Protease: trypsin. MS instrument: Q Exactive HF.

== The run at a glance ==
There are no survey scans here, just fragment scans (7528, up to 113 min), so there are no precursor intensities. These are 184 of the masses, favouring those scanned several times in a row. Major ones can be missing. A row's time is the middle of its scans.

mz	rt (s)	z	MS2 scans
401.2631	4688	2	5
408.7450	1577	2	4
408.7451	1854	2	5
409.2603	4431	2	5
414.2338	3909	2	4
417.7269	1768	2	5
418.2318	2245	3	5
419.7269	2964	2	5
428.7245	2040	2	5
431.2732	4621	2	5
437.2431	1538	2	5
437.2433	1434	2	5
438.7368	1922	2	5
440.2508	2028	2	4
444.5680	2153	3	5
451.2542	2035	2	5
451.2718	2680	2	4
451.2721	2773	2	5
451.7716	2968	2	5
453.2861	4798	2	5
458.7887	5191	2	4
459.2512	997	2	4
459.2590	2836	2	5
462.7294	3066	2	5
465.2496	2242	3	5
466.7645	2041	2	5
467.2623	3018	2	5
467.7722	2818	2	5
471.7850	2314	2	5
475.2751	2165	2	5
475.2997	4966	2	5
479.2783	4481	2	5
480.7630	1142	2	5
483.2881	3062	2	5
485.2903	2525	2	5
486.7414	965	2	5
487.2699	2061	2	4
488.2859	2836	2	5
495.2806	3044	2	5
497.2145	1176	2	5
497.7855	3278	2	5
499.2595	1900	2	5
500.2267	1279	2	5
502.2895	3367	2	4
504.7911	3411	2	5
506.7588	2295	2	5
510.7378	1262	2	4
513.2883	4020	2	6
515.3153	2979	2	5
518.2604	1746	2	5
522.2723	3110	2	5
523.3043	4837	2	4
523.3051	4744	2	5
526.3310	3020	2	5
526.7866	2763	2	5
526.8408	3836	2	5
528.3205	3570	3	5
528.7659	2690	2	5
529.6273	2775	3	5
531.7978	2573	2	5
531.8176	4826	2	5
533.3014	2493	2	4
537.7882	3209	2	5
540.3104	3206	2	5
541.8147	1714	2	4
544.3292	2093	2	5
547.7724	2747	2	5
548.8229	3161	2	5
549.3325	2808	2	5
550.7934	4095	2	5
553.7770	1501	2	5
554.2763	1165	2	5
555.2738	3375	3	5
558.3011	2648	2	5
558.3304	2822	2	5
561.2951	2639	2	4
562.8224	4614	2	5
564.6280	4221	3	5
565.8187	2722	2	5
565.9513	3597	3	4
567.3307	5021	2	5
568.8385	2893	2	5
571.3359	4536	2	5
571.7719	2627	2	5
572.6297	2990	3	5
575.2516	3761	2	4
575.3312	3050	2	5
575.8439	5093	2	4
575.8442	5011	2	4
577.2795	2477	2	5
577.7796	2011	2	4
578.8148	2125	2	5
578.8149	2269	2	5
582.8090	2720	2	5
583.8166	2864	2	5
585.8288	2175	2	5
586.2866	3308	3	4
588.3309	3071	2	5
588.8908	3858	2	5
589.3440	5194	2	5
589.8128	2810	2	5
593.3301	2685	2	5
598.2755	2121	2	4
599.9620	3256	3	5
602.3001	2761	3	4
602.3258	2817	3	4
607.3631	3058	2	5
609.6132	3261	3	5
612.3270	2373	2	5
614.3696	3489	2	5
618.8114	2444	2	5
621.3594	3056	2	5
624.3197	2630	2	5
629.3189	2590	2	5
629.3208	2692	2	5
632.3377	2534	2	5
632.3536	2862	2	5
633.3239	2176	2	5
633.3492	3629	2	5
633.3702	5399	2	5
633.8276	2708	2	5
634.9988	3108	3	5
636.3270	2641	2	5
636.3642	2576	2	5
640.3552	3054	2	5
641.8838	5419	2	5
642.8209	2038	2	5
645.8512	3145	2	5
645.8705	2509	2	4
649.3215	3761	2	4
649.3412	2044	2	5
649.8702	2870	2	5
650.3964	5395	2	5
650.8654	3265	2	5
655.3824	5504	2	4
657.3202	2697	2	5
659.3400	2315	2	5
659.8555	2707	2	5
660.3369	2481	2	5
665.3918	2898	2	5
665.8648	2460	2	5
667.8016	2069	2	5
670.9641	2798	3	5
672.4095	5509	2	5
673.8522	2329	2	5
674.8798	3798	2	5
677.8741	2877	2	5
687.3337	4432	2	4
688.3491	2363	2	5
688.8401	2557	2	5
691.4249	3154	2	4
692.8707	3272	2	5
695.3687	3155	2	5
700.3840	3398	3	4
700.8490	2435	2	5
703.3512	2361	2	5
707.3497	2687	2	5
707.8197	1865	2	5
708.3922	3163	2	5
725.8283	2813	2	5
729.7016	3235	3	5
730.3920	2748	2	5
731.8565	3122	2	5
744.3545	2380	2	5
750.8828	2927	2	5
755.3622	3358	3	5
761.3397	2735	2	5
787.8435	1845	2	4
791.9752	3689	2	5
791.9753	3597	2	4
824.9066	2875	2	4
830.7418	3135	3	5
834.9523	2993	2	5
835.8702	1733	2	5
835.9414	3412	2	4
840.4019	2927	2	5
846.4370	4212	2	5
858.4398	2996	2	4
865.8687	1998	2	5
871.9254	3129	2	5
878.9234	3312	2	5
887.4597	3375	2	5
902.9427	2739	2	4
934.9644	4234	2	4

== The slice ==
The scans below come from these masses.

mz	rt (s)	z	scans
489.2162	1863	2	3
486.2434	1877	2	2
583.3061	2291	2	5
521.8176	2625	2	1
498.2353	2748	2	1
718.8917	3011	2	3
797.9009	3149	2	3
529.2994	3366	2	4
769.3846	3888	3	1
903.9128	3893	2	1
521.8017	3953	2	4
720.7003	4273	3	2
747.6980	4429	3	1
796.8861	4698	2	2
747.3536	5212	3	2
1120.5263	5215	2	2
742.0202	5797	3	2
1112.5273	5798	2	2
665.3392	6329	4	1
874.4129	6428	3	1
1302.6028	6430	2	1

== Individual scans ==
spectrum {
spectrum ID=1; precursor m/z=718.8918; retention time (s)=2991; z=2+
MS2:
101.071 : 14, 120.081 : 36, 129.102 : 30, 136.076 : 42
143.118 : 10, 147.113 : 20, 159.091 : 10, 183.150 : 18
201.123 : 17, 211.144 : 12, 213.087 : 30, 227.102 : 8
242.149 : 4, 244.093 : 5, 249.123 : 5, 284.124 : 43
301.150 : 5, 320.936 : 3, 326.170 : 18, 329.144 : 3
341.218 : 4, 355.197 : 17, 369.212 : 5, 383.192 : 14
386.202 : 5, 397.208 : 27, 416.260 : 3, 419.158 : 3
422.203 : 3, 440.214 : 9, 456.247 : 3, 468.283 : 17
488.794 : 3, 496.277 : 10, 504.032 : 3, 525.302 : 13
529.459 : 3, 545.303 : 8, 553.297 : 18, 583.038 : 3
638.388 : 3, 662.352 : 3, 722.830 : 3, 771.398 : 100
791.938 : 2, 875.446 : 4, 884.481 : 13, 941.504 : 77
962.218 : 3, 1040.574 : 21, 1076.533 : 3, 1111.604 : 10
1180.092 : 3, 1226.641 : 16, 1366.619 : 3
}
Candidates:
  LPDAVGIPEEQLR (99%)
Annotated peaks: [(771.398, "y6"), (941.504, "y8"), (284.124, "internal PDA"), (213.087, "internal PD"), (397.208, "b4"), (1040.574, "y9"), (183.150, "a2"), (553.297, "b6"), (326.170, "b3"), (468.283, "a5"), (1226.641, "y11"), (383.192, "internal PDAV"), (101.071, "immonium Q"), (525.302, "a6"), (884.481, "y7"), (211.144, "b2"), (496.277, "b5"), (1111.604, "y10"), (440.214, "internal PDAVG"), (227.102, "internal PE"), (545.303, "y4"), (369.212, "a4"), (386.202, "y6^2+"), (341.218, "internal AVGI"), (242.149, "internal QL"), (662.352, "y12^2+"), (416.260, "y3")]

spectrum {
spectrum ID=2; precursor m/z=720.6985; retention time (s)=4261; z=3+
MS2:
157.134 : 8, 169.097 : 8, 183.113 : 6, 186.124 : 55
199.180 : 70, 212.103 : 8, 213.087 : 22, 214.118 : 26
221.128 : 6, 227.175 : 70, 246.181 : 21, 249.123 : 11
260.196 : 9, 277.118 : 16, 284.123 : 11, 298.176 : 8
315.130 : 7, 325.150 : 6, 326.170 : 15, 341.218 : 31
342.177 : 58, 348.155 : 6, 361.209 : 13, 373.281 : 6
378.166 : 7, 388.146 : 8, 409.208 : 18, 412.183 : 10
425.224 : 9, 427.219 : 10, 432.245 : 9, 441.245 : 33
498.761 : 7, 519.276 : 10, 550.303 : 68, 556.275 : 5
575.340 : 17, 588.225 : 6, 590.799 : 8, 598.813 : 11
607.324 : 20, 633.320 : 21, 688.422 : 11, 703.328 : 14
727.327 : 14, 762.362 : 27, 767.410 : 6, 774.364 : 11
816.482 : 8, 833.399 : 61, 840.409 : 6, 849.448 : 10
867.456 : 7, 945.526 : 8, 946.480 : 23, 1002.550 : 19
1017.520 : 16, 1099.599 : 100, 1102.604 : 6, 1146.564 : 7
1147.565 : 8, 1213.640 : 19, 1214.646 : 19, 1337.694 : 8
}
Candidates:
  NVQVPDITFEAIAENSADVK (99%)
Annotated peaks: [(833.399, "y8"), (342.177, "b3"), (186.124, "a2"), (441.245, "b4"), (762.362, "y7"), (214.118, "b2"), (946.480, "y9"), (246.181, "y2"), (633.320, "y6"), (1017.520, "y10"), (326.170, "internal PDI"), (703.328, "internal PDITFE"), (361.209, "y3"), (849.448, "b8-H2O"), (427.219, "internal PDIT"), (519.276, "y5"), (432.245, "y4"), (388.146, "internal NSAD"), (1147.565, "y11 isotope"), (315.130, "internal AEN"), (1146.564, "y11"), (867.456, "b8"), (378.166, "internal TFE"), (325.150, "b3-NH3"), (348.155, "internal FEA")]

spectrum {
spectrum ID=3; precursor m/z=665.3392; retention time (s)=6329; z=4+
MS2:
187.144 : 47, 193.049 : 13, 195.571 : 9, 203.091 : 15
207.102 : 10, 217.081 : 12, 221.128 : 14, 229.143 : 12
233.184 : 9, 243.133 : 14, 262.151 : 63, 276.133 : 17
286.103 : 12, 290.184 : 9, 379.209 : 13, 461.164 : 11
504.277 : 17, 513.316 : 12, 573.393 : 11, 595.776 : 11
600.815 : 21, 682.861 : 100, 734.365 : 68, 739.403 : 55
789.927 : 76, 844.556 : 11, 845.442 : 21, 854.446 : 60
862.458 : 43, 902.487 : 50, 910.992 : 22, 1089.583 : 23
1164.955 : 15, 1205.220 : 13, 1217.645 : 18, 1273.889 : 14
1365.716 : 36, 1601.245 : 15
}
Candidates:
  GLDTFDSTLETIFQNLKTELESR picked at isotope +1 (99%)
Annotated peaks: [(682.861, "y11^2+"), (789.927, "y13^2+"), (734.365, "y6"), (262.151, "y2"), (854.446, "y14^2+"), (739.403, "y12^2+"), (862.458, "y7"), (1089.583, "y9"), (910.992, "y15^2+"), (600.815, "y10-NH3^2+"), (845.442, "y7-NH3"), (1217.645, "y10"), (276.133, "internal FQ"), (504.277, "y4"), (243.133, "internal LE"), (217.081, "internal DT")]

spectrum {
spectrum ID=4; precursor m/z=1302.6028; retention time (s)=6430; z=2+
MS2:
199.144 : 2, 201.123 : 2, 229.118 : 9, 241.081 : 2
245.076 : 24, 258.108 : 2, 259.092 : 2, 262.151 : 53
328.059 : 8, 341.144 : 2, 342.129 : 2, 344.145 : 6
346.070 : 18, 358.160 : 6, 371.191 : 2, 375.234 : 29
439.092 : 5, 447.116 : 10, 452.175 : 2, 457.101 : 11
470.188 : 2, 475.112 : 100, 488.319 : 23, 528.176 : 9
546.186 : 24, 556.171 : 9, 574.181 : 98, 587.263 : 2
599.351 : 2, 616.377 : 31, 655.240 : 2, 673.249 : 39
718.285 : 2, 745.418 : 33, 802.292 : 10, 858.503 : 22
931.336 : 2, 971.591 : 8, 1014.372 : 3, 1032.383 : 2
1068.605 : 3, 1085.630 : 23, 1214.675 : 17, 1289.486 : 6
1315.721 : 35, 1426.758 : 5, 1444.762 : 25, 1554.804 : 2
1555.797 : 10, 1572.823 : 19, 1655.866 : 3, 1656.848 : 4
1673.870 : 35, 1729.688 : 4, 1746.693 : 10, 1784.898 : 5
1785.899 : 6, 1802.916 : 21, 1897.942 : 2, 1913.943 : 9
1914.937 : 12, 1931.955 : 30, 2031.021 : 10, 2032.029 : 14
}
Candidates:
  C(pyrocam)SDEVVEETQETENLLEQLISR (70%)
Annotated peaks: [(475.112, "b4"), (574.181, "b5"), (262.151, "y2"), (673.249, "b6"), (1315.721, "y11"), (1673.870, "y14"), (745.418, "y6"), (616.377, "y5"), (1931.955, "y16"), (375.234, "y3"), (1444.762, "y12"), (245.076, "internal DE"), (546.186, "a5"), (1085.630, "y9"), (488.319, "y4"), (858.503, "y7"), (1802.916, "y15"), (1572.823, "y13"), (346.070, "b3"), (1214.675, "y10"), (2032.029, "y17 isotope"), (1914.937, "y16-NH3"), (457.101, "b4-H2O"), (447.116, "a4"), (2031.021, "y17"), (1746.693, "b15"), (802.292, "b7"), (1555.797, "y13-NH3"), (229.118, "internal EV"), (556.171, "b5-H2O"), (1913.943, "y16-H2O"), (971.591, "y8"), (328.059, "b3-H2O"), (358.160, "internal VEE"), (344.145, "internal DEV"), (1289.486, "b11"), (1785.899, "y15-NH3"), (1784.898, "y15-H2O"), (1426.758, "y12-H2O"), (1729.688, "b15-NH3"), (1656.848, "y14-NH3"), (1655.866, "y14-H2O"), (1014.372, "b9-H2O"), (1068.605, "y9-NH3"), (599.351, "y5-NH3"), (931.336, "b8"), (259.092, "internal EE"), (201.123, "internal IS"), (1032.383, "b9"), (258.108, "internal QE"), (655.240, "b6-H2O"), (371.191, "internal LEQ"), (1554.804, "y13-H2O"), (241.081, "internal EE-H2O"), (199.144, "internal VV")]

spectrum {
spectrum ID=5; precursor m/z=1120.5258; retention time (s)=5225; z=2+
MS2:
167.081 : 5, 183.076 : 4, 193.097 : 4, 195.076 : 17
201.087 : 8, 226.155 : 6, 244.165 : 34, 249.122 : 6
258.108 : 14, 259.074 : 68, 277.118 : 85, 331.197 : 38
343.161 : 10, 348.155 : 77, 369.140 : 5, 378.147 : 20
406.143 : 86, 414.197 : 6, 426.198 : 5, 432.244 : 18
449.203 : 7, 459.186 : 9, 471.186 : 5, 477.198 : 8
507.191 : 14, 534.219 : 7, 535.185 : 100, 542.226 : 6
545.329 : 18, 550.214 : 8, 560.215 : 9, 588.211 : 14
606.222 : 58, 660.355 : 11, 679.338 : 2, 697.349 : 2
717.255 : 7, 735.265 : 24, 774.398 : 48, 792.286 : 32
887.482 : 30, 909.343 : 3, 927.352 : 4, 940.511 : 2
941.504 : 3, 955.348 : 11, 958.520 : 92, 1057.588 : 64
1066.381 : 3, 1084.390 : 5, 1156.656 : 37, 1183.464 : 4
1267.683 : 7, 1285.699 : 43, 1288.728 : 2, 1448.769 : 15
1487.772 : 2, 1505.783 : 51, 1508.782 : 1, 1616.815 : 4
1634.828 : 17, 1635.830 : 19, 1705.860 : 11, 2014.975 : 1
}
Candidates:
  (pyro)-QM(ox)FEAEGYEVVAINDLTSPK (99%)
Annotated peaks: [(535.185, "b4"), (958.520, "y9"), (406.143, "b3"), (277.118, "internal FE"), (348.155, "internal FEA"), (259.074, "b2"), (1057.588, "y10"), (606.222, "b5"), (1505.783, "y14"), (774.398, "y7"), (1285.699, "y12"), (331.197, "y3"), (1156.656, "y11"), (244.165, "y2"), (792.286, "b7"), (887.482, "y8"), (735.265, "b6"), (378.147, "a3"), (1635.830, "y15 isotope"), (545.329, "y5"), (432.244, "y4"), (1634.828, "y15"), (195.076, "b2-CH4SO"), (1448.769, "y13"), (507.191, "a4"), (258.108, "internal AEG"), (588.211, "b5-H2O"), (660.355, "y6"), (955.348, "b8"), (1705.860, "y16"), (343.161, "internal IND"), (477.198, "internal FEAE"), (201.087, "internal EA"), (717.255, "b6-H2O"), (1267.683, "y12-H2O"), (449.203, "internal GYEV"), (542.226, "b5-CH4SO"), (414.197, "internal AIND"), (226.155, "y2-H2O"), (249.122, "internal FE-CO"), (1084.390, "b9"), (471.186, "b4-CH4SO"), (183.076, "internal EA-H2O"), (1616.815, "y15-H2O"), (927.352, "a8"), (1183.464, "b10"), (1066.381, "b9-H2O"), (940.511, "y9-H2O"), (1487.772, "y14-H2O")]

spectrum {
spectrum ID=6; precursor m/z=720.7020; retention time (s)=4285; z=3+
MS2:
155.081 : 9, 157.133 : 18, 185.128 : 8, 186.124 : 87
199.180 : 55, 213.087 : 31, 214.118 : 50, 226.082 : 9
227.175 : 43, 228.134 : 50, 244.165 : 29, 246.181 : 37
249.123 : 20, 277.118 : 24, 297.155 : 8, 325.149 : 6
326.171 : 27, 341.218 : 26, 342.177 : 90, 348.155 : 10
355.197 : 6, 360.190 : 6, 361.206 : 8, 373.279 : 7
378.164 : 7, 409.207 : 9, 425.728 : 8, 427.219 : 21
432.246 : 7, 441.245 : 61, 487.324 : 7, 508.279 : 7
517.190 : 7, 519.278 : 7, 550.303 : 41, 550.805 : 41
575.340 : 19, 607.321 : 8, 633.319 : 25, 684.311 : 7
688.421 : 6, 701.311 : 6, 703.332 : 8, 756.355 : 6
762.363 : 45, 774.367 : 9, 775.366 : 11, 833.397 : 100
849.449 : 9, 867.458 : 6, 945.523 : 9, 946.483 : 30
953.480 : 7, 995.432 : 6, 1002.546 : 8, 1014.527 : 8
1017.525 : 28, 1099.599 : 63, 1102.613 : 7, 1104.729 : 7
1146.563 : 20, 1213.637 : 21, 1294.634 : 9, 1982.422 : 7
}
Same precursor as scan 2 and at about the same time. Shared peaks include scan 2's y4, y5, y6, y7, y8, y9, y10 and y11.
Candidates:
  NVQVPDITFEAIAENSADVK (99%)
Annotated peaks: [(833.397, "y8"), (342.177, "b3"), (186.124, "a2"), (441.245, "b4"), (228.134, "internal VQ"), (214.118, "b2"), (762.363, "y7"), (246.181, "y2"), (213.087, "internal PD"), (946.483, "y9"), (1017.525, "y10"), (326.171, "internal PDI"), (633.319, "y6"), (277.118, "internal FE"), (427.219, "internal PDIT"), (249.123, "internal TF"), (1146.563, "y11"), (157.133, "internal AI-CO"), (348.155, "internal FEA"), (849.449, "b8-H2O"), (185.128, "internal AI"), (361.206, "y3"), (703.332, "internal PDITFE"), (1014.527, "b9"), (432.246, "y4"), (519.278, "y5"), (378.164, "internal TFE"), (325.149, "b3-NH3"), (867.458, "b8")]

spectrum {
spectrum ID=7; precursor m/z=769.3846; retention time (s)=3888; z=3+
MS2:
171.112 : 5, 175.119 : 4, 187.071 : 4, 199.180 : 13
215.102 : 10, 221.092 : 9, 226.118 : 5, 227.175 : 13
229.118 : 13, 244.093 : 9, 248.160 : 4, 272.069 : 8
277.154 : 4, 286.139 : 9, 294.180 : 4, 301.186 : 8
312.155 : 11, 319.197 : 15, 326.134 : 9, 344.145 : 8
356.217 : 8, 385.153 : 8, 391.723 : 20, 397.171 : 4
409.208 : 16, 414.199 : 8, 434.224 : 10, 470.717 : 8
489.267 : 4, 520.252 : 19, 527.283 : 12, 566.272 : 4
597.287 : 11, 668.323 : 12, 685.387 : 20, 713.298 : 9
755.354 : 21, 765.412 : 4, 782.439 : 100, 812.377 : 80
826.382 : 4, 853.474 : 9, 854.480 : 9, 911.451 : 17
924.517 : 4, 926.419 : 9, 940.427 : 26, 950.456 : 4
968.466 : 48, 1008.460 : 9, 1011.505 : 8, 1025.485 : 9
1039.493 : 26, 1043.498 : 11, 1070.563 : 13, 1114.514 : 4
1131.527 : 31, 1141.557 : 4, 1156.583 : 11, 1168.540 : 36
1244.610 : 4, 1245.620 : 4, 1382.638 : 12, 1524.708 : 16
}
Candidates:
  C(cam)Q(-nh3)LGDRLNVEVDAAPPVDLNK (75%)
Annotated peaks: [(782.439, "y7"), (1168.540, "b10"), (1039.493, "b9"), (940.427, "b8"), (685.387, "y6"), (391.723, "y7^2+"), (520.252, "b9^2+"), (409.208, "internal PPVD"), (1524.708, "b14"), (1382.638, "b12"), (312.155, "internal PVD"), (854.480, "y8 isotope"), (713.298, "b6"), (286.139, "internal LGD"), (853.474, "y8"), (326.134, "internal EVD-H2O"), (344.145, "internal EVD"), (1011.505, "a9"), (272.069, "b2"), (385.153, "b3"), (470.717, "b8^2+"), (765.412, "y7-NH3"), (924.517, "y9"), (826.382, "b7"), (397.171, "internal Q(-nh3)LGD"), (489.267, "y4"), (294.180, "internal PPV")]

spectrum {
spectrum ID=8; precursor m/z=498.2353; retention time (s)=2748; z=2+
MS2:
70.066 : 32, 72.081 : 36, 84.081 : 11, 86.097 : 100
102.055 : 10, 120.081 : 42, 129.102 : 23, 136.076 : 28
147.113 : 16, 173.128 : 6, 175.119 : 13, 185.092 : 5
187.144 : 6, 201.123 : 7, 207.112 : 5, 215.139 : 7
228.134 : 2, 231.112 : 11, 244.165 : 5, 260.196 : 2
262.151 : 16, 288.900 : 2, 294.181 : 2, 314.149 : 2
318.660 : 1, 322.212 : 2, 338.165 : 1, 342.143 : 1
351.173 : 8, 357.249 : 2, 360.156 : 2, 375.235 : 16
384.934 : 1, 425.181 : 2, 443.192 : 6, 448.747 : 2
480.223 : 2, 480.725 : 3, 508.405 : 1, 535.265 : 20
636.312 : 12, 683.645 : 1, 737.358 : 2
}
Candidates:
  (pyro)-QFTTC(cam)LSR (99%)
Annotated peaks: [(86.097, "immonium L/I"), (120.081, "immonium F"), (535.265, "y4"), (375.235, "y3"), (262.151, "y2"), (175.119, "y1"), (636.312, "y5"), (231.112, "a2"), (201.123, "internal LS"), (173.128, "internal LS-CO"), (443.192, "b4-H2O"), (360.156, "b3"), (737.358, "y6"), (318.660, "y5^2+"), (342.143, "b3-H2O")]

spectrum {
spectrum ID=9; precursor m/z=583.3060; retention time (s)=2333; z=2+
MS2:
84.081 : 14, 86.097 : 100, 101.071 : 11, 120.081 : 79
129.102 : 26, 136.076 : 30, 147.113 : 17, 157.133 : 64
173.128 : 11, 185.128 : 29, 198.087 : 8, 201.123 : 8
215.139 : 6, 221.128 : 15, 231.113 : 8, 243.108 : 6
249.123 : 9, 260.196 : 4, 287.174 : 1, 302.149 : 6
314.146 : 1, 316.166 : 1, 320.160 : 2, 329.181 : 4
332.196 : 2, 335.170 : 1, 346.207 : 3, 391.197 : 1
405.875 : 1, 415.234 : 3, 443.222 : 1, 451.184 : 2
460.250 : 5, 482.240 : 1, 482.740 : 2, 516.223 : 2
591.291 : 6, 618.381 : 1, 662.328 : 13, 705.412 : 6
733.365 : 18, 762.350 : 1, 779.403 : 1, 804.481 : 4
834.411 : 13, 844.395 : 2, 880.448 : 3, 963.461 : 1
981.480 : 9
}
Candidates: no peptide assigned

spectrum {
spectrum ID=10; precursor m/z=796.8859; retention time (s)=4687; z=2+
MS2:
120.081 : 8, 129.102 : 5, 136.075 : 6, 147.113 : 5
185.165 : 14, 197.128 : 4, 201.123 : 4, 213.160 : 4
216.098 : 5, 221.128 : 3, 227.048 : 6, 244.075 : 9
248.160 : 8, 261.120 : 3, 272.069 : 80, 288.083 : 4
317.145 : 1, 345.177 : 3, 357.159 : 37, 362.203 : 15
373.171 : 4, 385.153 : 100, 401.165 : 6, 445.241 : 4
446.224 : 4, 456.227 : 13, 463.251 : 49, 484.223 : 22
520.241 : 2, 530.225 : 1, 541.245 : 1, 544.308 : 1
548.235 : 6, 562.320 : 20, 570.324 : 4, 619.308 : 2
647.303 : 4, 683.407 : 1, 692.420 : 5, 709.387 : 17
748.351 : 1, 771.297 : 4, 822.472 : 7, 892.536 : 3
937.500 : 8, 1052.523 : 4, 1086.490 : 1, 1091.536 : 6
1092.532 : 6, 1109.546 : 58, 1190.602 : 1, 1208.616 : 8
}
Candidates:
  C(cam)Q(-nh3)LVGDDLFVTNTK (75%)
Annotated peaks: [(385.153, "b3"), (272.069, "b2"), (1109.546, "y10"), (463.251, "y4"), (357.159, "a3"), (484.223, "b4"), (562.320, "y5"), (709.387, "y6"), (362.203, "y3"), (185.165, "internal LV-CO"), (456.227, "a4"), (244.075, "a2"), (1208.616, "y11"), (248.160, "y2"), (937.500, "y8"), (120.081, "immonium F"), (822.472, "y7"), (1092.532, "y10-H2O isotope"), (401.165, "internal GDDL"), (1091.536, "y10-H2O"), (147.113, "y1"), (216.098, "internal TN"), (129.102, "y1-H2O"), (1052.523, "y9"), (446.224, "y4-NH3"), (445.241, "y4-H2O"), (771.297, "b7"), (288.083, "internal GDD"), (201.123, "internal VT"), (213.160, "internal LV"), (345.177, "y3-NH3"), (317.145, "internal TNT"), (541.245, "b5"), (544.308, "y5-H2O"), (1190.602, "y11-H2O")]

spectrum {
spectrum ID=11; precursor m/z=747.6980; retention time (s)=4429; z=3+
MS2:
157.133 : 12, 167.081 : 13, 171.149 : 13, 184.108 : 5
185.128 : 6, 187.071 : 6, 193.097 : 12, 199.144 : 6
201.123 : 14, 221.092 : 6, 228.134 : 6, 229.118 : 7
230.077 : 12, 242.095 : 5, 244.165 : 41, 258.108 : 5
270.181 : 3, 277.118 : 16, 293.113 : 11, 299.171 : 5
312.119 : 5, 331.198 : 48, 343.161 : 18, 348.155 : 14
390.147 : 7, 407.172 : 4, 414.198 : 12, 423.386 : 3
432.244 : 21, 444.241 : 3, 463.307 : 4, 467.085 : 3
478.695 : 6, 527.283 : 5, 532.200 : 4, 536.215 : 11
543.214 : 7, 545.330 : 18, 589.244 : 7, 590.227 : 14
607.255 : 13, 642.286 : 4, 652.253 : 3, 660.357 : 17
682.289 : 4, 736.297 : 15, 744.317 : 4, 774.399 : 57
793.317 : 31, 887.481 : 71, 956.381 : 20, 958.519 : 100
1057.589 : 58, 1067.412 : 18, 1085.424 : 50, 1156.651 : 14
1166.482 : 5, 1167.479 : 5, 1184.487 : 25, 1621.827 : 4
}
Against scan 5, the neutral mass is about 1.04 Da heavier. Shared peaks include scan 5's y4, y5, y6, y7, y8, y9, y10 and y11. Moved by the same mass: scan 5's b3 to 407.172, b4 to 536.215, b5 to 607.255, b6 to 736.297, b7 to 793.317.
Candidates:
  QMFEAEGYEVVAINDLTSPK (99%)
Annotated peaks: [(958.519, "y9"), (887.481, "y8"), (1057.589, "y10"), (774.399, "y7"), (1085.424, "b9"), (331.198, "y3"), (244.165, "y2"), (793.317, "b7"), (1184.487, "b10"), (432.244, "y4"), (956.381, "b8"), (343.161, "internal IND"), (1067.412, "b9-H2O"), (545.330, "y5"), (660.357, "y6"), (277.118, "internal FE"), (736.297, "b6"), (590.227, "b5-NH3"), (1156.651, "y11"), (348.155, "internal FEA"), (201.123, "internal EV-CO"), (171.149, "internal VV-CO"), (607.255, "b5"), (414.198, "internal AIND"), (157.133, "internal AI-CO"), (193.097, "internal GY-CO"), (230.077, "internal ND"), (536.215, "b4"), (293.113, "internal YE"), (229.118, "internal EV"), (390.147, "b3-NH3"), (589.244, "b5-H2O"), (187.071, "internal EG"), (221.092, "internal GY"), (228.134, "internal IN"), (185.128, "internal AI"), (199.144, "internal VV"), (258.108, "internal AEG"), (1167.479, "b10-H2O isotope"), (299.171, "internal AIN"), (242.095, "b2-H2O"), (1166.482, "b10-H2O"), (407.172, "b3"), (270.181, "internal VVA"), (444.241, "y8^2+")]

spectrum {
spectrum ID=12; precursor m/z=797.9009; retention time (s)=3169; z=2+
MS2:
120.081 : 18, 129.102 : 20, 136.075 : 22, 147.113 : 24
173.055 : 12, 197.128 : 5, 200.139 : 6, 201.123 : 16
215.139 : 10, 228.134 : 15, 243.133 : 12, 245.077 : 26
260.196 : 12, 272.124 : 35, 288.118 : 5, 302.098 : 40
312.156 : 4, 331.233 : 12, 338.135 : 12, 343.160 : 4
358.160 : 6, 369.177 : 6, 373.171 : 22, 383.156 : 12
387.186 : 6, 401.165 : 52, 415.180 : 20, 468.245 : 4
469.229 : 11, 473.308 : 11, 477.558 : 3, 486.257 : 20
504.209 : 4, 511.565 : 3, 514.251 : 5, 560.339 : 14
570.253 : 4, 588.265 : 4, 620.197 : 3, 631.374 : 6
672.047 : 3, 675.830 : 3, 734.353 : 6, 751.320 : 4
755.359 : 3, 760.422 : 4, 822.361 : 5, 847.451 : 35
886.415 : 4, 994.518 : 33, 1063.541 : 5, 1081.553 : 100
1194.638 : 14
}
Candidates: not identified

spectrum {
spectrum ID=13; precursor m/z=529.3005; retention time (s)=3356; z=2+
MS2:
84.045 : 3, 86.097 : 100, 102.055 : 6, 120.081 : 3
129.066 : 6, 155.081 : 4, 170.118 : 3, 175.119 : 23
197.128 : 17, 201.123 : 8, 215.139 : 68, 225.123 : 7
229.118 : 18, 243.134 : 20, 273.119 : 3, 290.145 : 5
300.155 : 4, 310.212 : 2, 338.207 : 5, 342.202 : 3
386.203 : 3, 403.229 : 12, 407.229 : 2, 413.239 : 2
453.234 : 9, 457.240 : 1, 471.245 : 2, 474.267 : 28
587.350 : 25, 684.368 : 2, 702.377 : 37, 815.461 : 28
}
Candidates:
  EIIDLALDR (75%)
Annotated peaks: [(86.097, "immonium L/I"), (215.139, "a2"), (702.377, "y6"), (474.267, "y4"), (815.461, "y7"), (587.350, "y5"), (175.119, "y1"), (243.134, "b2"), (229.118, "internal ID"), (403.229, "y3"), (453.234, "b4-H2O"), (201.123, "internal ID-CO"), (225.123, "b2-H2O"), (102.055, "a1"), (290.145, "y2"), (338.207, "b3-H2O"), (300.155, "internal DLA"), (84.045, "immonium E-H2O"), (342.202, "internal IID"), (273.119, "y2-NH3"), (386.203, "y3-NH3"), (413.239, "internal IDLA"), (684.368, "y6-H2O"), (471.245, "b4"), (457.240, "y4-NH3")]

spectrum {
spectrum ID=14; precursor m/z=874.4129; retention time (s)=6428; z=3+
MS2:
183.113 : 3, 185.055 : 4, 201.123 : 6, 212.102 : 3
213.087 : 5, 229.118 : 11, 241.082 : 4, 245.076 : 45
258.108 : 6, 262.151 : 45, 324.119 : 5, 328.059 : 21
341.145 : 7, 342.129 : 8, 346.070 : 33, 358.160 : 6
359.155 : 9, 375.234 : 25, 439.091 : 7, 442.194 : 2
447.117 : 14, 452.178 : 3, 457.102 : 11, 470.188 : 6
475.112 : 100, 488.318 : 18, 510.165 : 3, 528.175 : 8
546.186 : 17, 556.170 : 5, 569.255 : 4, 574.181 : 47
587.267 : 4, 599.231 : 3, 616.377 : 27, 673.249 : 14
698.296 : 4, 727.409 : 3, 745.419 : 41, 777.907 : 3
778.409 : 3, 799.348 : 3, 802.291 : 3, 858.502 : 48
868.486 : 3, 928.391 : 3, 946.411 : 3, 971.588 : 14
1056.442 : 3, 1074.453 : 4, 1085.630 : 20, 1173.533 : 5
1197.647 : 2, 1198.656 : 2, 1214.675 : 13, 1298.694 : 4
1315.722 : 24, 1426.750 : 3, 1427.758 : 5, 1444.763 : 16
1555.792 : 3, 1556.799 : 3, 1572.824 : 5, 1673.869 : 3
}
Candidates:
  C(cam)SDEVVEETQETENLLEQLISR (99%)
Annotated peaks: [(858.502, "y7"), (245.076, "internal DE"), (262.151, "y2"), (745.419, "y6"), (616.377, "y5"), (375.234, "y3"), (1315.722, "y11"), (1085.630, "y9"), (488.318, "y4"), (1444.763, "y12"), (971.588, "y8"), (1214.675, "y10"), (229.118, "internal EV"), (359.155, "internal ETQ"), (341.145, "internal ETQ-H2O"), (258.108, "internal QE"), (358.160, "internal VEE"), (201.123, "internal IS"), (1427.758, "y12-H2O isotope"), (1572.824, "y13"), (1298.694, "y11-NH3"), (1673.869, "y14"), (727.409, "y6-H2O"), (1426.750, "y12-H2O"), (183.113, "internal IS-H2O"), (778.409, "y13-H2O^2+ isotope"), (1556.799, "y13-NH3 isotope"), (777.907, "y13-H2O^2+"), (1555.792, "y13-NH3"), (1198.656, "y10-NH3 isotope"), (1197.647, "y10-NH3")]

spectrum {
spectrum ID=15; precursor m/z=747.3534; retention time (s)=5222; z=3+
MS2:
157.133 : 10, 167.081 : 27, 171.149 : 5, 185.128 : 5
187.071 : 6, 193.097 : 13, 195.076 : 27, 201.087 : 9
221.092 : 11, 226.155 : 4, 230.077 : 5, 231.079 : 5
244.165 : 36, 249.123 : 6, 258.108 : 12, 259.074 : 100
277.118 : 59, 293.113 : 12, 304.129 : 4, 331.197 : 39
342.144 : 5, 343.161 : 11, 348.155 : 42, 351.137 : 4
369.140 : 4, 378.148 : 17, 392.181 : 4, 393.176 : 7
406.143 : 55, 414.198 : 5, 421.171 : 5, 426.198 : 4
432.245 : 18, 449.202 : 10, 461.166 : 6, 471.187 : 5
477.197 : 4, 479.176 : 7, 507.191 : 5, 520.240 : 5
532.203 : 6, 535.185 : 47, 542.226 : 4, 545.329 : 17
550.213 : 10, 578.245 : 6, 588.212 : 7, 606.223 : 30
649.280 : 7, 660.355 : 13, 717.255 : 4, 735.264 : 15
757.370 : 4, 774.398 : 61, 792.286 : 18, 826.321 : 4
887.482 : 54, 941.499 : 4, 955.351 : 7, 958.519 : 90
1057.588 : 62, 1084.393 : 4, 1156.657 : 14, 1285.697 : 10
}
The same neutral mass as scan 5, at another charge and at about the same time. Recurring here: scan 5's y5, y6, y7, y8, y9, y10, y11 and y12.
Candidates:
  (pyro)-QM(ox)FEAEGYEVVAINDLTSPK (99%)
Annotated peaks: [(259.074, "b2"), (958.519, "y9"), (1057.588, "y10"), (774.398, "y7"), (277.118, "internal FE"), (406.143, "b3"), (887.482, "y8"), (535.185, "b4"), (348.155, "internal FEA"), (331.197, "y3"), (244.165, "y2"), (606.223, "b5"), (195.076, "b2-CH4SO"), (792.286, "b7"), (432.245, "y4"), (378.148, "a3"), (545.329, "y5"), (735.264, "b6"), (1156.657, "y11"), (193.097, "internal GY-CO"), (660.355, "y6"), (293.113, "internal YE"), (258.108, "internal AEG"), (343.161, "internal IND"), (221.092, "internal GY"), (1285.697, "y12"), (157.133, "internal AI-CO"), (449.202, "internal GYEV"), (201.087, "internal EA"), (955.351, "b8"), (479.176, "internal EGYE"), (588.212, "b5-H2O"), (249.123, "internal FE-CO"), (187.071, "internal EG"), (231.079, "a2"), (414.198, "internal AIND"), (507.191, "a4"), (342.144, "b3-CH4SO"), (421.171, "internal AEGY"), (230.077, "internal ND"), (471.187, "b4-CH4SO"), (185.128, "internal AI"), (226.155, "y2-H2O"), (1084.393, "b9"), (392.181, "internal YEV"), (477.197, "internal FEAE"), (717.255, "b6-H2O"), (757.370, "y7-NH3"), (542.226, "b5-CH4SO"), (941.499, "y9-NH3")]

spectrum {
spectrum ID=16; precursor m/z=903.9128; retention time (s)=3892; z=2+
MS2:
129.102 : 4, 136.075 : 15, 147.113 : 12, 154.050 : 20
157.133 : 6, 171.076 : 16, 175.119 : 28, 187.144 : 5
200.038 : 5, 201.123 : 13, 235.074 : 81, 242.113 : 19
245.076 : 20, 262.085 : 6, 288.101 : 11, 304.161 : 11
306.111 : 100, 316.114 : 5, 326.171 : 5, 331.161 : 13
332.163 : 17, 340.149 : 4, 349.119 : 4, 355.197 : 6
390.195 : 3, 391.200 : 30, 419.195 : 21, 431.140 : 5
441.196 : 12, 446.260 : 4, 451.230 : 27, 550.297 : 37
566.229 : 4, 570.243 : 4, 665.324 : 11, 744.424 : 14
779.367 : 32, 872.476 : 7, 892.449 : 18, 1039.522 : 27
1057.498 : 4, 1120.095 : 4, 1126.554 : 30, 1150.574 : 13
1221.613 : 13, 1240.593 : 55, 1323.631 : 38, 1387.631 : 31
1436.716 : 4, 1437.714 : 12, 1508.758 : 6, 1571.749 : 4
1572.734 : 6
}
Candidates:
  SM(ox)NIMSSFVNDLFER picked at isotope +1 (98%)
Annotated peaks: [(306.111, "internal MSS"), (235.074, "b2"), (1126.554, "y9"), (175.119, "y1"), (1039.522, "y8"), (451.230, "y3"), (419.195, "internal IMSS"), (892.449, "y7"), (332.163, "internal IMS"), (171.076, "b2-CH4SO"), (304.161, "y2"), (288.101, "internal MSS-H2O"), (1571.749, "y13"), (349.119, "b3")]

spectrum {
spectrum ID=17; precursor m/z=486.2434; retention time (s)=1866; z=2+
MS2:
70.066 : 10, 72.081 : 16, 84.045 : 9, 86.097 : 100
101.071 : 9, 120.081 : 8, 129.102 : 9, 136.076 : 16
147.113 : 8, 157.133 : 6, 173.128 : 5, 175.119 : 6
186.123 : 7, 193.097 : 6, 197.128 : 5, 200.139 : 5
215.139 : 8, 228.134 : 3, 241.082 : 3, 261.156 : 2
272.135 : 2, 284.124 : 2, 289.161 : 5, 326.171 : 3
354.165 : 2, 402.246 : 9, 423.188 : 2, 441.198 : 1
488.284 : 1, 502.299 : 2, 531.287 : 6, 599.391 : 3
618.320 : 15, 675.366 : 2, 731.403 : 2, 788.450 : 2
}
Candidates:
  (pyro)-QEISEINR (99%)
Annotated peaks: [(86.097, "immonium L/I"), (618.320, "y5"), (402.246, "y3"), (101.071, "immonium Q"), (84.045, "a1"), (531.287, "y4"), (175.119, "y1"), (289.161, "y2"), (200.139, "internal IN-CO"), (241.082, "b2"), (228.134, "internal IN"), (326.171, "a3"), (272.135, "y2-NH3"), (354.165, "b3"), (731.403, "y6"), (423.188, "b4-H2O"), (441.198, "b4")]

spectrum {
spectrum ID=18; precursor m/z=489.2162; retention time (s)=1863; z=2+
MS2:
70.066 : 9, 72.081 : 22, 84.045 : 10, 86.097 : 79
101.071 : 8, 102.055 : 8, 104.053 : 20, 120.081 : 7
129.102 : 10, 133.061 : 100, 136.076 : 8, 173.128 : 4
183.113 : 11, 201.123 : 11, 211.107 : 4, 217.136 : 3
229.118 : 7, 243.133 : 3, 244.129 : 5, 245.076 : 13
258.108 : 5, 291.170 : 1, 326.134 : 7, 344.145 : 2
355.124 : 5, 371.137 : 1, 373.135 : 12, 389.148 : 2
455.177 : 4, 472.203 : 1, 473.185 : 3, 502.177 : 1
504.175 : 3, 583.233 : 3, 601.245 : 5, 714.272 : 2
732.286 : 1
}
Candidates:
  EVDEQMLN (50%)
  EVDEQMIN (50%)
These differ only by I and L, which have the same mass.
Annotated peaks (top candidate): [(133.061, "y1"), (86.097, "immonium L/I"), (72.081, "immonium V"), (104.053, "immonium M"), (245.076, "internal DE"), (373.135, "internal DEQ"), (201.123, "a2"), (84.045, "immonium E-H2O"), (102.055, "a1"), (101.071, "immonium Q"), (229.118, "b2"), (326.134, "b3-H2O"), (355.124, "internal DEQ-H2O"), (601.245, "b5"), (258.108, "internal EQ"), (211.107, "b2-H2O"), (455.177, "b4-H2O"), (583.233, "b5-H2O"), (504.175, "internal DEQM"), (473.185, "b4"), (344.145, "b3"), (389.148, "internal EQM"), (714.272, "b6-H2O"), (732.286, "b6"), (472.203, "internal VDEQ"), (371.137, "internal EQM-H2O")]

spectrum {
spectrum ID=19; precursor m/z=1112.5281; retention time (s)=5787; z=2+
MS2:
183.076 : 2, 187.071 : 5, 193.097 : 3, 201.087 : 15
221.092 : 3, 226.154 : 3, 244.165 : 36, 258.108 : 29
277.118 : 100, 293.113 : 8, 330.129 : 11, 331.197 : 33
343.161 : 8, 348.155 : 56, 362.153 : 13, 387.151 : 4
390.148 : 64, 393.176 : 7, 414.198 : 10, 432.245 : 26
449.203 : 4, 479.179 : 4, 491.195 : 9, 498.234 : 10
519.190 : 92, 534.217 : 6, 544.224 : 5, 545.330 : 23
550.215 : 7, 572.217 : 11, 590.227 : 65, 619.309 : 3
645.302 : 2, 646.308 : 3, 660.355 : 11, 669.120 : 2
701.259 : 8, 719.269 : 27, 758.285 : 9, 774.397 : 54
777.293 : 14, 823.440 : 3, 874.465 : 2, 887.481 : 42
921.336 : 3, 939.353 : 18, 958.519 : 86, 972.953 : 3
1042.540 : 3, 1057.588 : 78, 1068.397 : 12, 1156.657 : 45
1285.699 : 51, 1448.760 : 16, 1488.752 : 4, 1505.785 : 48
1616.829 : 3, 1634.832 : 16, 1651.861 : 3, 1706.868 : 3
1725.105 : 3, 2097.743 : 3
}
Against scan 5, this peptide measures about 16.00 Da lighter. Shared peaks include scan 5's y8, y9, y10, y11, y12, y13, y14 and y15. Shifted by that mass: scan 5's b3 to 390.148, b4 to 519.190, b5 to 590.227, b6 to 719.269, b8 to 939.353.
Candidates:
  (pyro)-QMFEAEGYEVVAINDLTSPK (99%)
Annotated peaks: [(277.118, "internal FE"), (519.190, "b4"), (958.519, "y9"), (1057.588, "y10"), (590.227, "b5"), (390.148, "b3"), (348.155, "internal FEA"), (774.397, "y7"), (1285.699, "y12"), (1505.785, "y14"), (1156.657, "y11"), (887.481, "y8"), (244.165, "y2"), (331.197, "y3"), (258.108, "internal AEG"), (719.269, "b6"), (432.245, "y4"), (545.330, "y5"), (939.353, "b8"), (1448.760, "y13"), (1634.832, "y15"), (201.087, "internal EA"), (362.153, "a3"), (1068.397, "b9"), (330.129, "internal EAE"), (660.355, "y6"), (572.217, "b5-H2O"), (414.198, "internal AIND"), (491.195, "a4"), (758.285, "b7-H2O"), (343.161, "internal IND"), (293.113, "internal YE"), (701.259, "b6-H2O"), (187.071, "internal EG"), (387.151, "internal EAEG"), (479.179, "internal EGYE"), (449.203, "internal GYEV"), (1488.752, "y14-NH3"), (921.336, "b8-H2O"), (226.154, "y2-H2O"), (221.092, "internal GY"), (193.097, "internal GY-CO"), (183.076, "internal EA-H2O")]

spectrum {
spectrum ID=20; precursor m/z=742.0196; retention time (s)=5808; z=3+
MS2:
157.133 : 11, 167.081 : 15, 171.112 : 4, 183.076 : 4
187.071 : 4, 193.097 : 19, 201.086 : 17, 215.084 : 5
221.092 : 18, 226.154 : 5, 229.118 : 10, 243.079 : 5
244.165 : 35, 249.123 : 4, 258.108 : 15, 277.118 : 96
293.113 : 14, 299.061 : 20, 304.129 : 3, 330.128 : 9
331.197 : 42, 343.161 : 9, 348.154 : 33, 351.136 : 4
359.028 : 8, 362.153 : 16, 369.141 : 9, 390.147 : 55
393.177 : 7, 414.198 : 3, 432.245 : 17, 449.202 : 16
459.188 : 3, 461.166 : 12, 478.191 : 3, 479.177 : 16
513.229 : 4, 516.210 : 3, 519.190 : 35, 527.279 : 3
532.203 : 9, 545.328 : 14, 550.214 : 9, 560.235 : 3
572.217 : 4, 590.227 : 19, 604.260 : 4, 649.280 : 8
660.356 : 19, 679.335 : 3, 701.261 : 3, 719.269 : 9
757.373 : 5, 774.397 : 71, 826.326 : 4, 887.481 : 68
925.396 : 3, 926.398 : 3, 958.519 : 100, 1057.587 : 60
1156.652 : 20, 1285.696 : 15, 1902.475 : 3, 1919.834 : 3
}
Same neutral mass as scan 19, in a different charge state and at about the same time. Shared peaks include that scan's y5, y6, y7, y8, y9, y10, y11 and y12.
Candidates:
  (pyro)-QMFEAEGYEVVAINDLTSPK (99%)
Annotated peaks: [(958.519, "y9"), (277.118, "internal FE"), (774.397, "y7"), (887.481, "y8"), (1057.587, "y10"), (390.147, "b3"), (331.197, "y3"), (519.190, "b4"), (244.165, "y2"), (348.154, "internal FEA"), (1156.652, "y11"), (660.356, "y6"), (590.227, "b5"), (193.097, "internal GY-CO"), (221.092, "internal GY"), (432.245, "y4"), (201.086, "internal EA"), (362.153, "a3"), (449.202, "internal GYEV"), (479.177, "internal EGYE"), (258.108, "internal AEG"), (1285.696, "y12"), (293.113, "internal YE"), (545.328, "y5"), (229.118, "internal EV"), (330.128, "internal EAE"), (343.161, "internal IND"), (719.269, "b6"), (243.079, "b2"), (757.373, "y7-NH3"), (215.084, "a2"), (226.154, "y2-H2O"), (249.123, "internal FE-CO"), (171.112, "internal VA"), (183.076, "internal EA-H2O"), (187.071, "internal EG"), (572.217, "b5-H2O"), (414.198, "internal AIND"), (701.261, "b6-H2O")]

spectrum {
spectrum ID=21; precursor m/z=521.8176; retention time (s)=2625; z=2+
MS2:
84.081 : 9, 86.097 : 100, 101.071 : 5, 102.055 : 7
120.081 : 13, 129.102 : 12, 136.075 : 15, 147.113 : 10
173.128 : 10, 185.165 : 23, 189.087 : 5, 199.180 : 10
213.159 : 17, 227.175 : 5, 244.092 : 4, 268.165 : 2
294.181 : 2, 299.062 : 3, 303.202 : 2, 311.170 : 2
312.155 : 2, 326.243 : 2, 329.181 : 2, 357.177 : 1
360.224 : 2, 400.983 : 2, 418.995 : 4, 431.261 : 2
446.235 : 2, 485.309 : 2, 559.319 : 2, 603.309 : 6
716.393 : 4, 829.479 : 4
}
Candidates:
  IVLVGEAGVGK picked at isotope +1 (99%)
Annotated peaks: [(86.097, "immonium L/I"), (185.165, "a2"), (213.159, "b2"), (129.102, "y1-H2O"), (147.113, "y1"), (84.081, "immonium K-NH3"), (102.055, "immonium E"), (716.393, "y8"), (829.479, "y9"), (360.224, "y4"), (326.243, "b3"), (431.261, "y5"), (303.202, "y3"), (357.177, "internal VGEA")]

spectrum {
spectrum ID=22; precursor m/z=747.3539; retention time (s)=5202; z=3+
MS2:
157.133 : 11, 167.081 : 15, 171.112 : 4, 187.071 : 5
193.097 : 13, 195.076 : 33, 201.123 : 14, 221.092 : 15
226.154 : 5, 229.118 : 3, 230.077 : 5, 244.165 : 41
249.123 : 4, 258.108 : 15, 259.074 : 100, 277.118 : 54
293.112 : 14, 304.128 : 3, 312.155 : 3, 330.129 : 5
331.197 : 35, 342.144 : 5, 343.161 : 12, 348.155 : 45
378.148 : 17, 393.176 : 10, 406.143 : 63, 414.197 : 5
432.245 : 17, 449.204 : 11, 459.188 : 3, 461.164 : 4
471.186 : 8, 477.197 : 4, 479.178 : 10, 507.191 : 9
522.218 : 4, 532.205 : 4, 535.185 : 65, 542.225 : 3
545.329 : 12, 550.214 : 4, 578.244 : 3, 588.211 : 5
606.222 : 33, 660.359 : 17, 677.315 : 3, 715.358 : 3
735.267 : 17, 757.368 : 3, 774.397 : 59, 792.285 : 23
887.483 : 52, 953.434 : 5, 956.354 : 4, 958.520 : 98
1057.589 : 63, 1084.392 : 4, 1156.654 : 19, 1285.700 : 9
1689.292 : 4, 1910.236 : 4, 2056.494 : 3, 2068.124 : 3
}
The same precursor as scan 15 and at about the same time. Recurring here: that scan's y5, y6, y7, y8, y9, y10, y11 and y12.
Candidates:
  (pyro)-QM(ox)FEAEGYEVVAINDLTSPK (99%)
Annotated peaks: [(259.074, "b2"), (958.520, "y9"), (535.185, "b4"), (406.143, "b3"), (1057.589, "y10"), (774.397, "y7"), (277.118, "internal FE"), (887.483, "y8"), (348.155, "internal FEA"), (244.165, "y2"), (331.197, "y3"), (606.222, "b5"), (195.076, "b2-CH4SO"), (792.285, "b7"), (1156.654, "y11"), (735.267, "b6"), (378.148, "a3"), (660.359, "y6"), (432.245, "y4"), (221.092, "internal GY"), (258.108, "internal AEG"), (293.112, "internal YE"), (201.123, "internal EV-CO"), (193.097, "internal GY-CO"), (343.161, "internal IND"), (545.329, "y5"), (449.204, "internal GYEV"), (479.178, "internal EGYE"), (1285.700, "y12"), (507.191, "a4"), (471.186, "b4-CH4SO"), (187.071, "internal EG"), (588.211, "b5-H2O"), (414.197, "internal AIND"), (226.154, "y2-H2O"), (230.077, "internal ND"), (330.129, "internal EAE"), (342.144, "b3-CH4SO"), (1084.392, "b9"), (249.123, "internal FE-CO"), (477.197, "internal FEAE"), (171.112, "internal VA"), (757.368, "y7-NH3"), (229.118, "internal EV"), (542.225, "b5-CH4SO")]

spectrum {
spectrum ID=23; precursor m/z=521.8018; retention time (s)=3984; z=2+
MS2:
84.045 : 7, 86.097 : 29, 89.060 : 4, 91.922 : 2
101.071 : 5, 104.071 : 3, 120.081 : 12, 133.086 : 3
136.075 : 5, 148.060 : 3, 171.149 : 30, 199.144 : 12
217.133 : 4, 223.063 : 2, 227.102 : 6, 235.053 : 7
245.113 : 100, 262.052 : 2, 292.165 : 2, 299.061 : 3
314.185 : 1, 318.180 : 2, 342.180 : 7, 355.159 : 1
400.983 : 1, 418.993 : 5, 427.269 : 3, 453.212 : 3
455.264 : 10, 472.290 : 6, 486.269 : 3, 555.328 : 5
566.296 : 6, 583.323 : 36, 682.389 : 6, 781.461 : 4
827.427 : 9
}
Candidates: unknown

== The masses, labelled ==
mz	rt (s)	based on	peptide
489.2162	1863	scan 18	EVDEQMLN (I or L uncertain)
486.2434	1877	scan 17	(pyro)-QEISEINR
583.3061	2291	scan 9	unknown
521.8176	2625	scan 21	IVLVGEAGVGK picked at isotope +1
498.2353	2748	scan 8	(pyro)-QFTTC(cam)LSR
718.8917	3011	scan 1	LPDAVGIPEEQLR
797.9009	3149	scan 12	unknown
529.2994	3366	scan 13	EIIDLALDR (uncertain)
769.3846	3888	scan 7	C(cam)Q(-nh3)LGDRLNVEVDAAPPVDLNK (uncertain)
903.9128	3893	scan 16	SM(ox)NIMSSFVNDLFER picked at isotope +1
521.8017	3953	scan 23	unknown
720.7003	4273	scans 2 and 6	NVQVPDITFEAIAENSADVK
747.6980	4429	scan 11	QMFEAEGYEVVAINDLTSPK
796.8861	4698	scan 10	C(cam)Q(-nh3)LVGDDLFVTNTK (uncertain)
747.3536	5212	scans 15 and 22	(pyro)-QM(ox)FEAEGYEVVAINDLTSPK
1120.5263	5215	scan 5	(pyro)-QM(ox)FEAEGYEVVAINDLTSPK
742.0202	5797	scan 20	(pyro)-QMFEAEGYEVVAINDLTSPK
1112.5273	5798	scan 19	(pyro)-QMFEAEGYEVVAINDLTSPK
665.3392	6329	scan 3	GLDTFDSTLETIFQNLKTELESR picked at isotope +1
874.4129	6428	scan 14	C(cam)SDEVVEETQETENLLEQLISR
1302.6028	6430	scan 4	C(pyrocam)SDEVVEETQETENLLEQLISR (uncertain)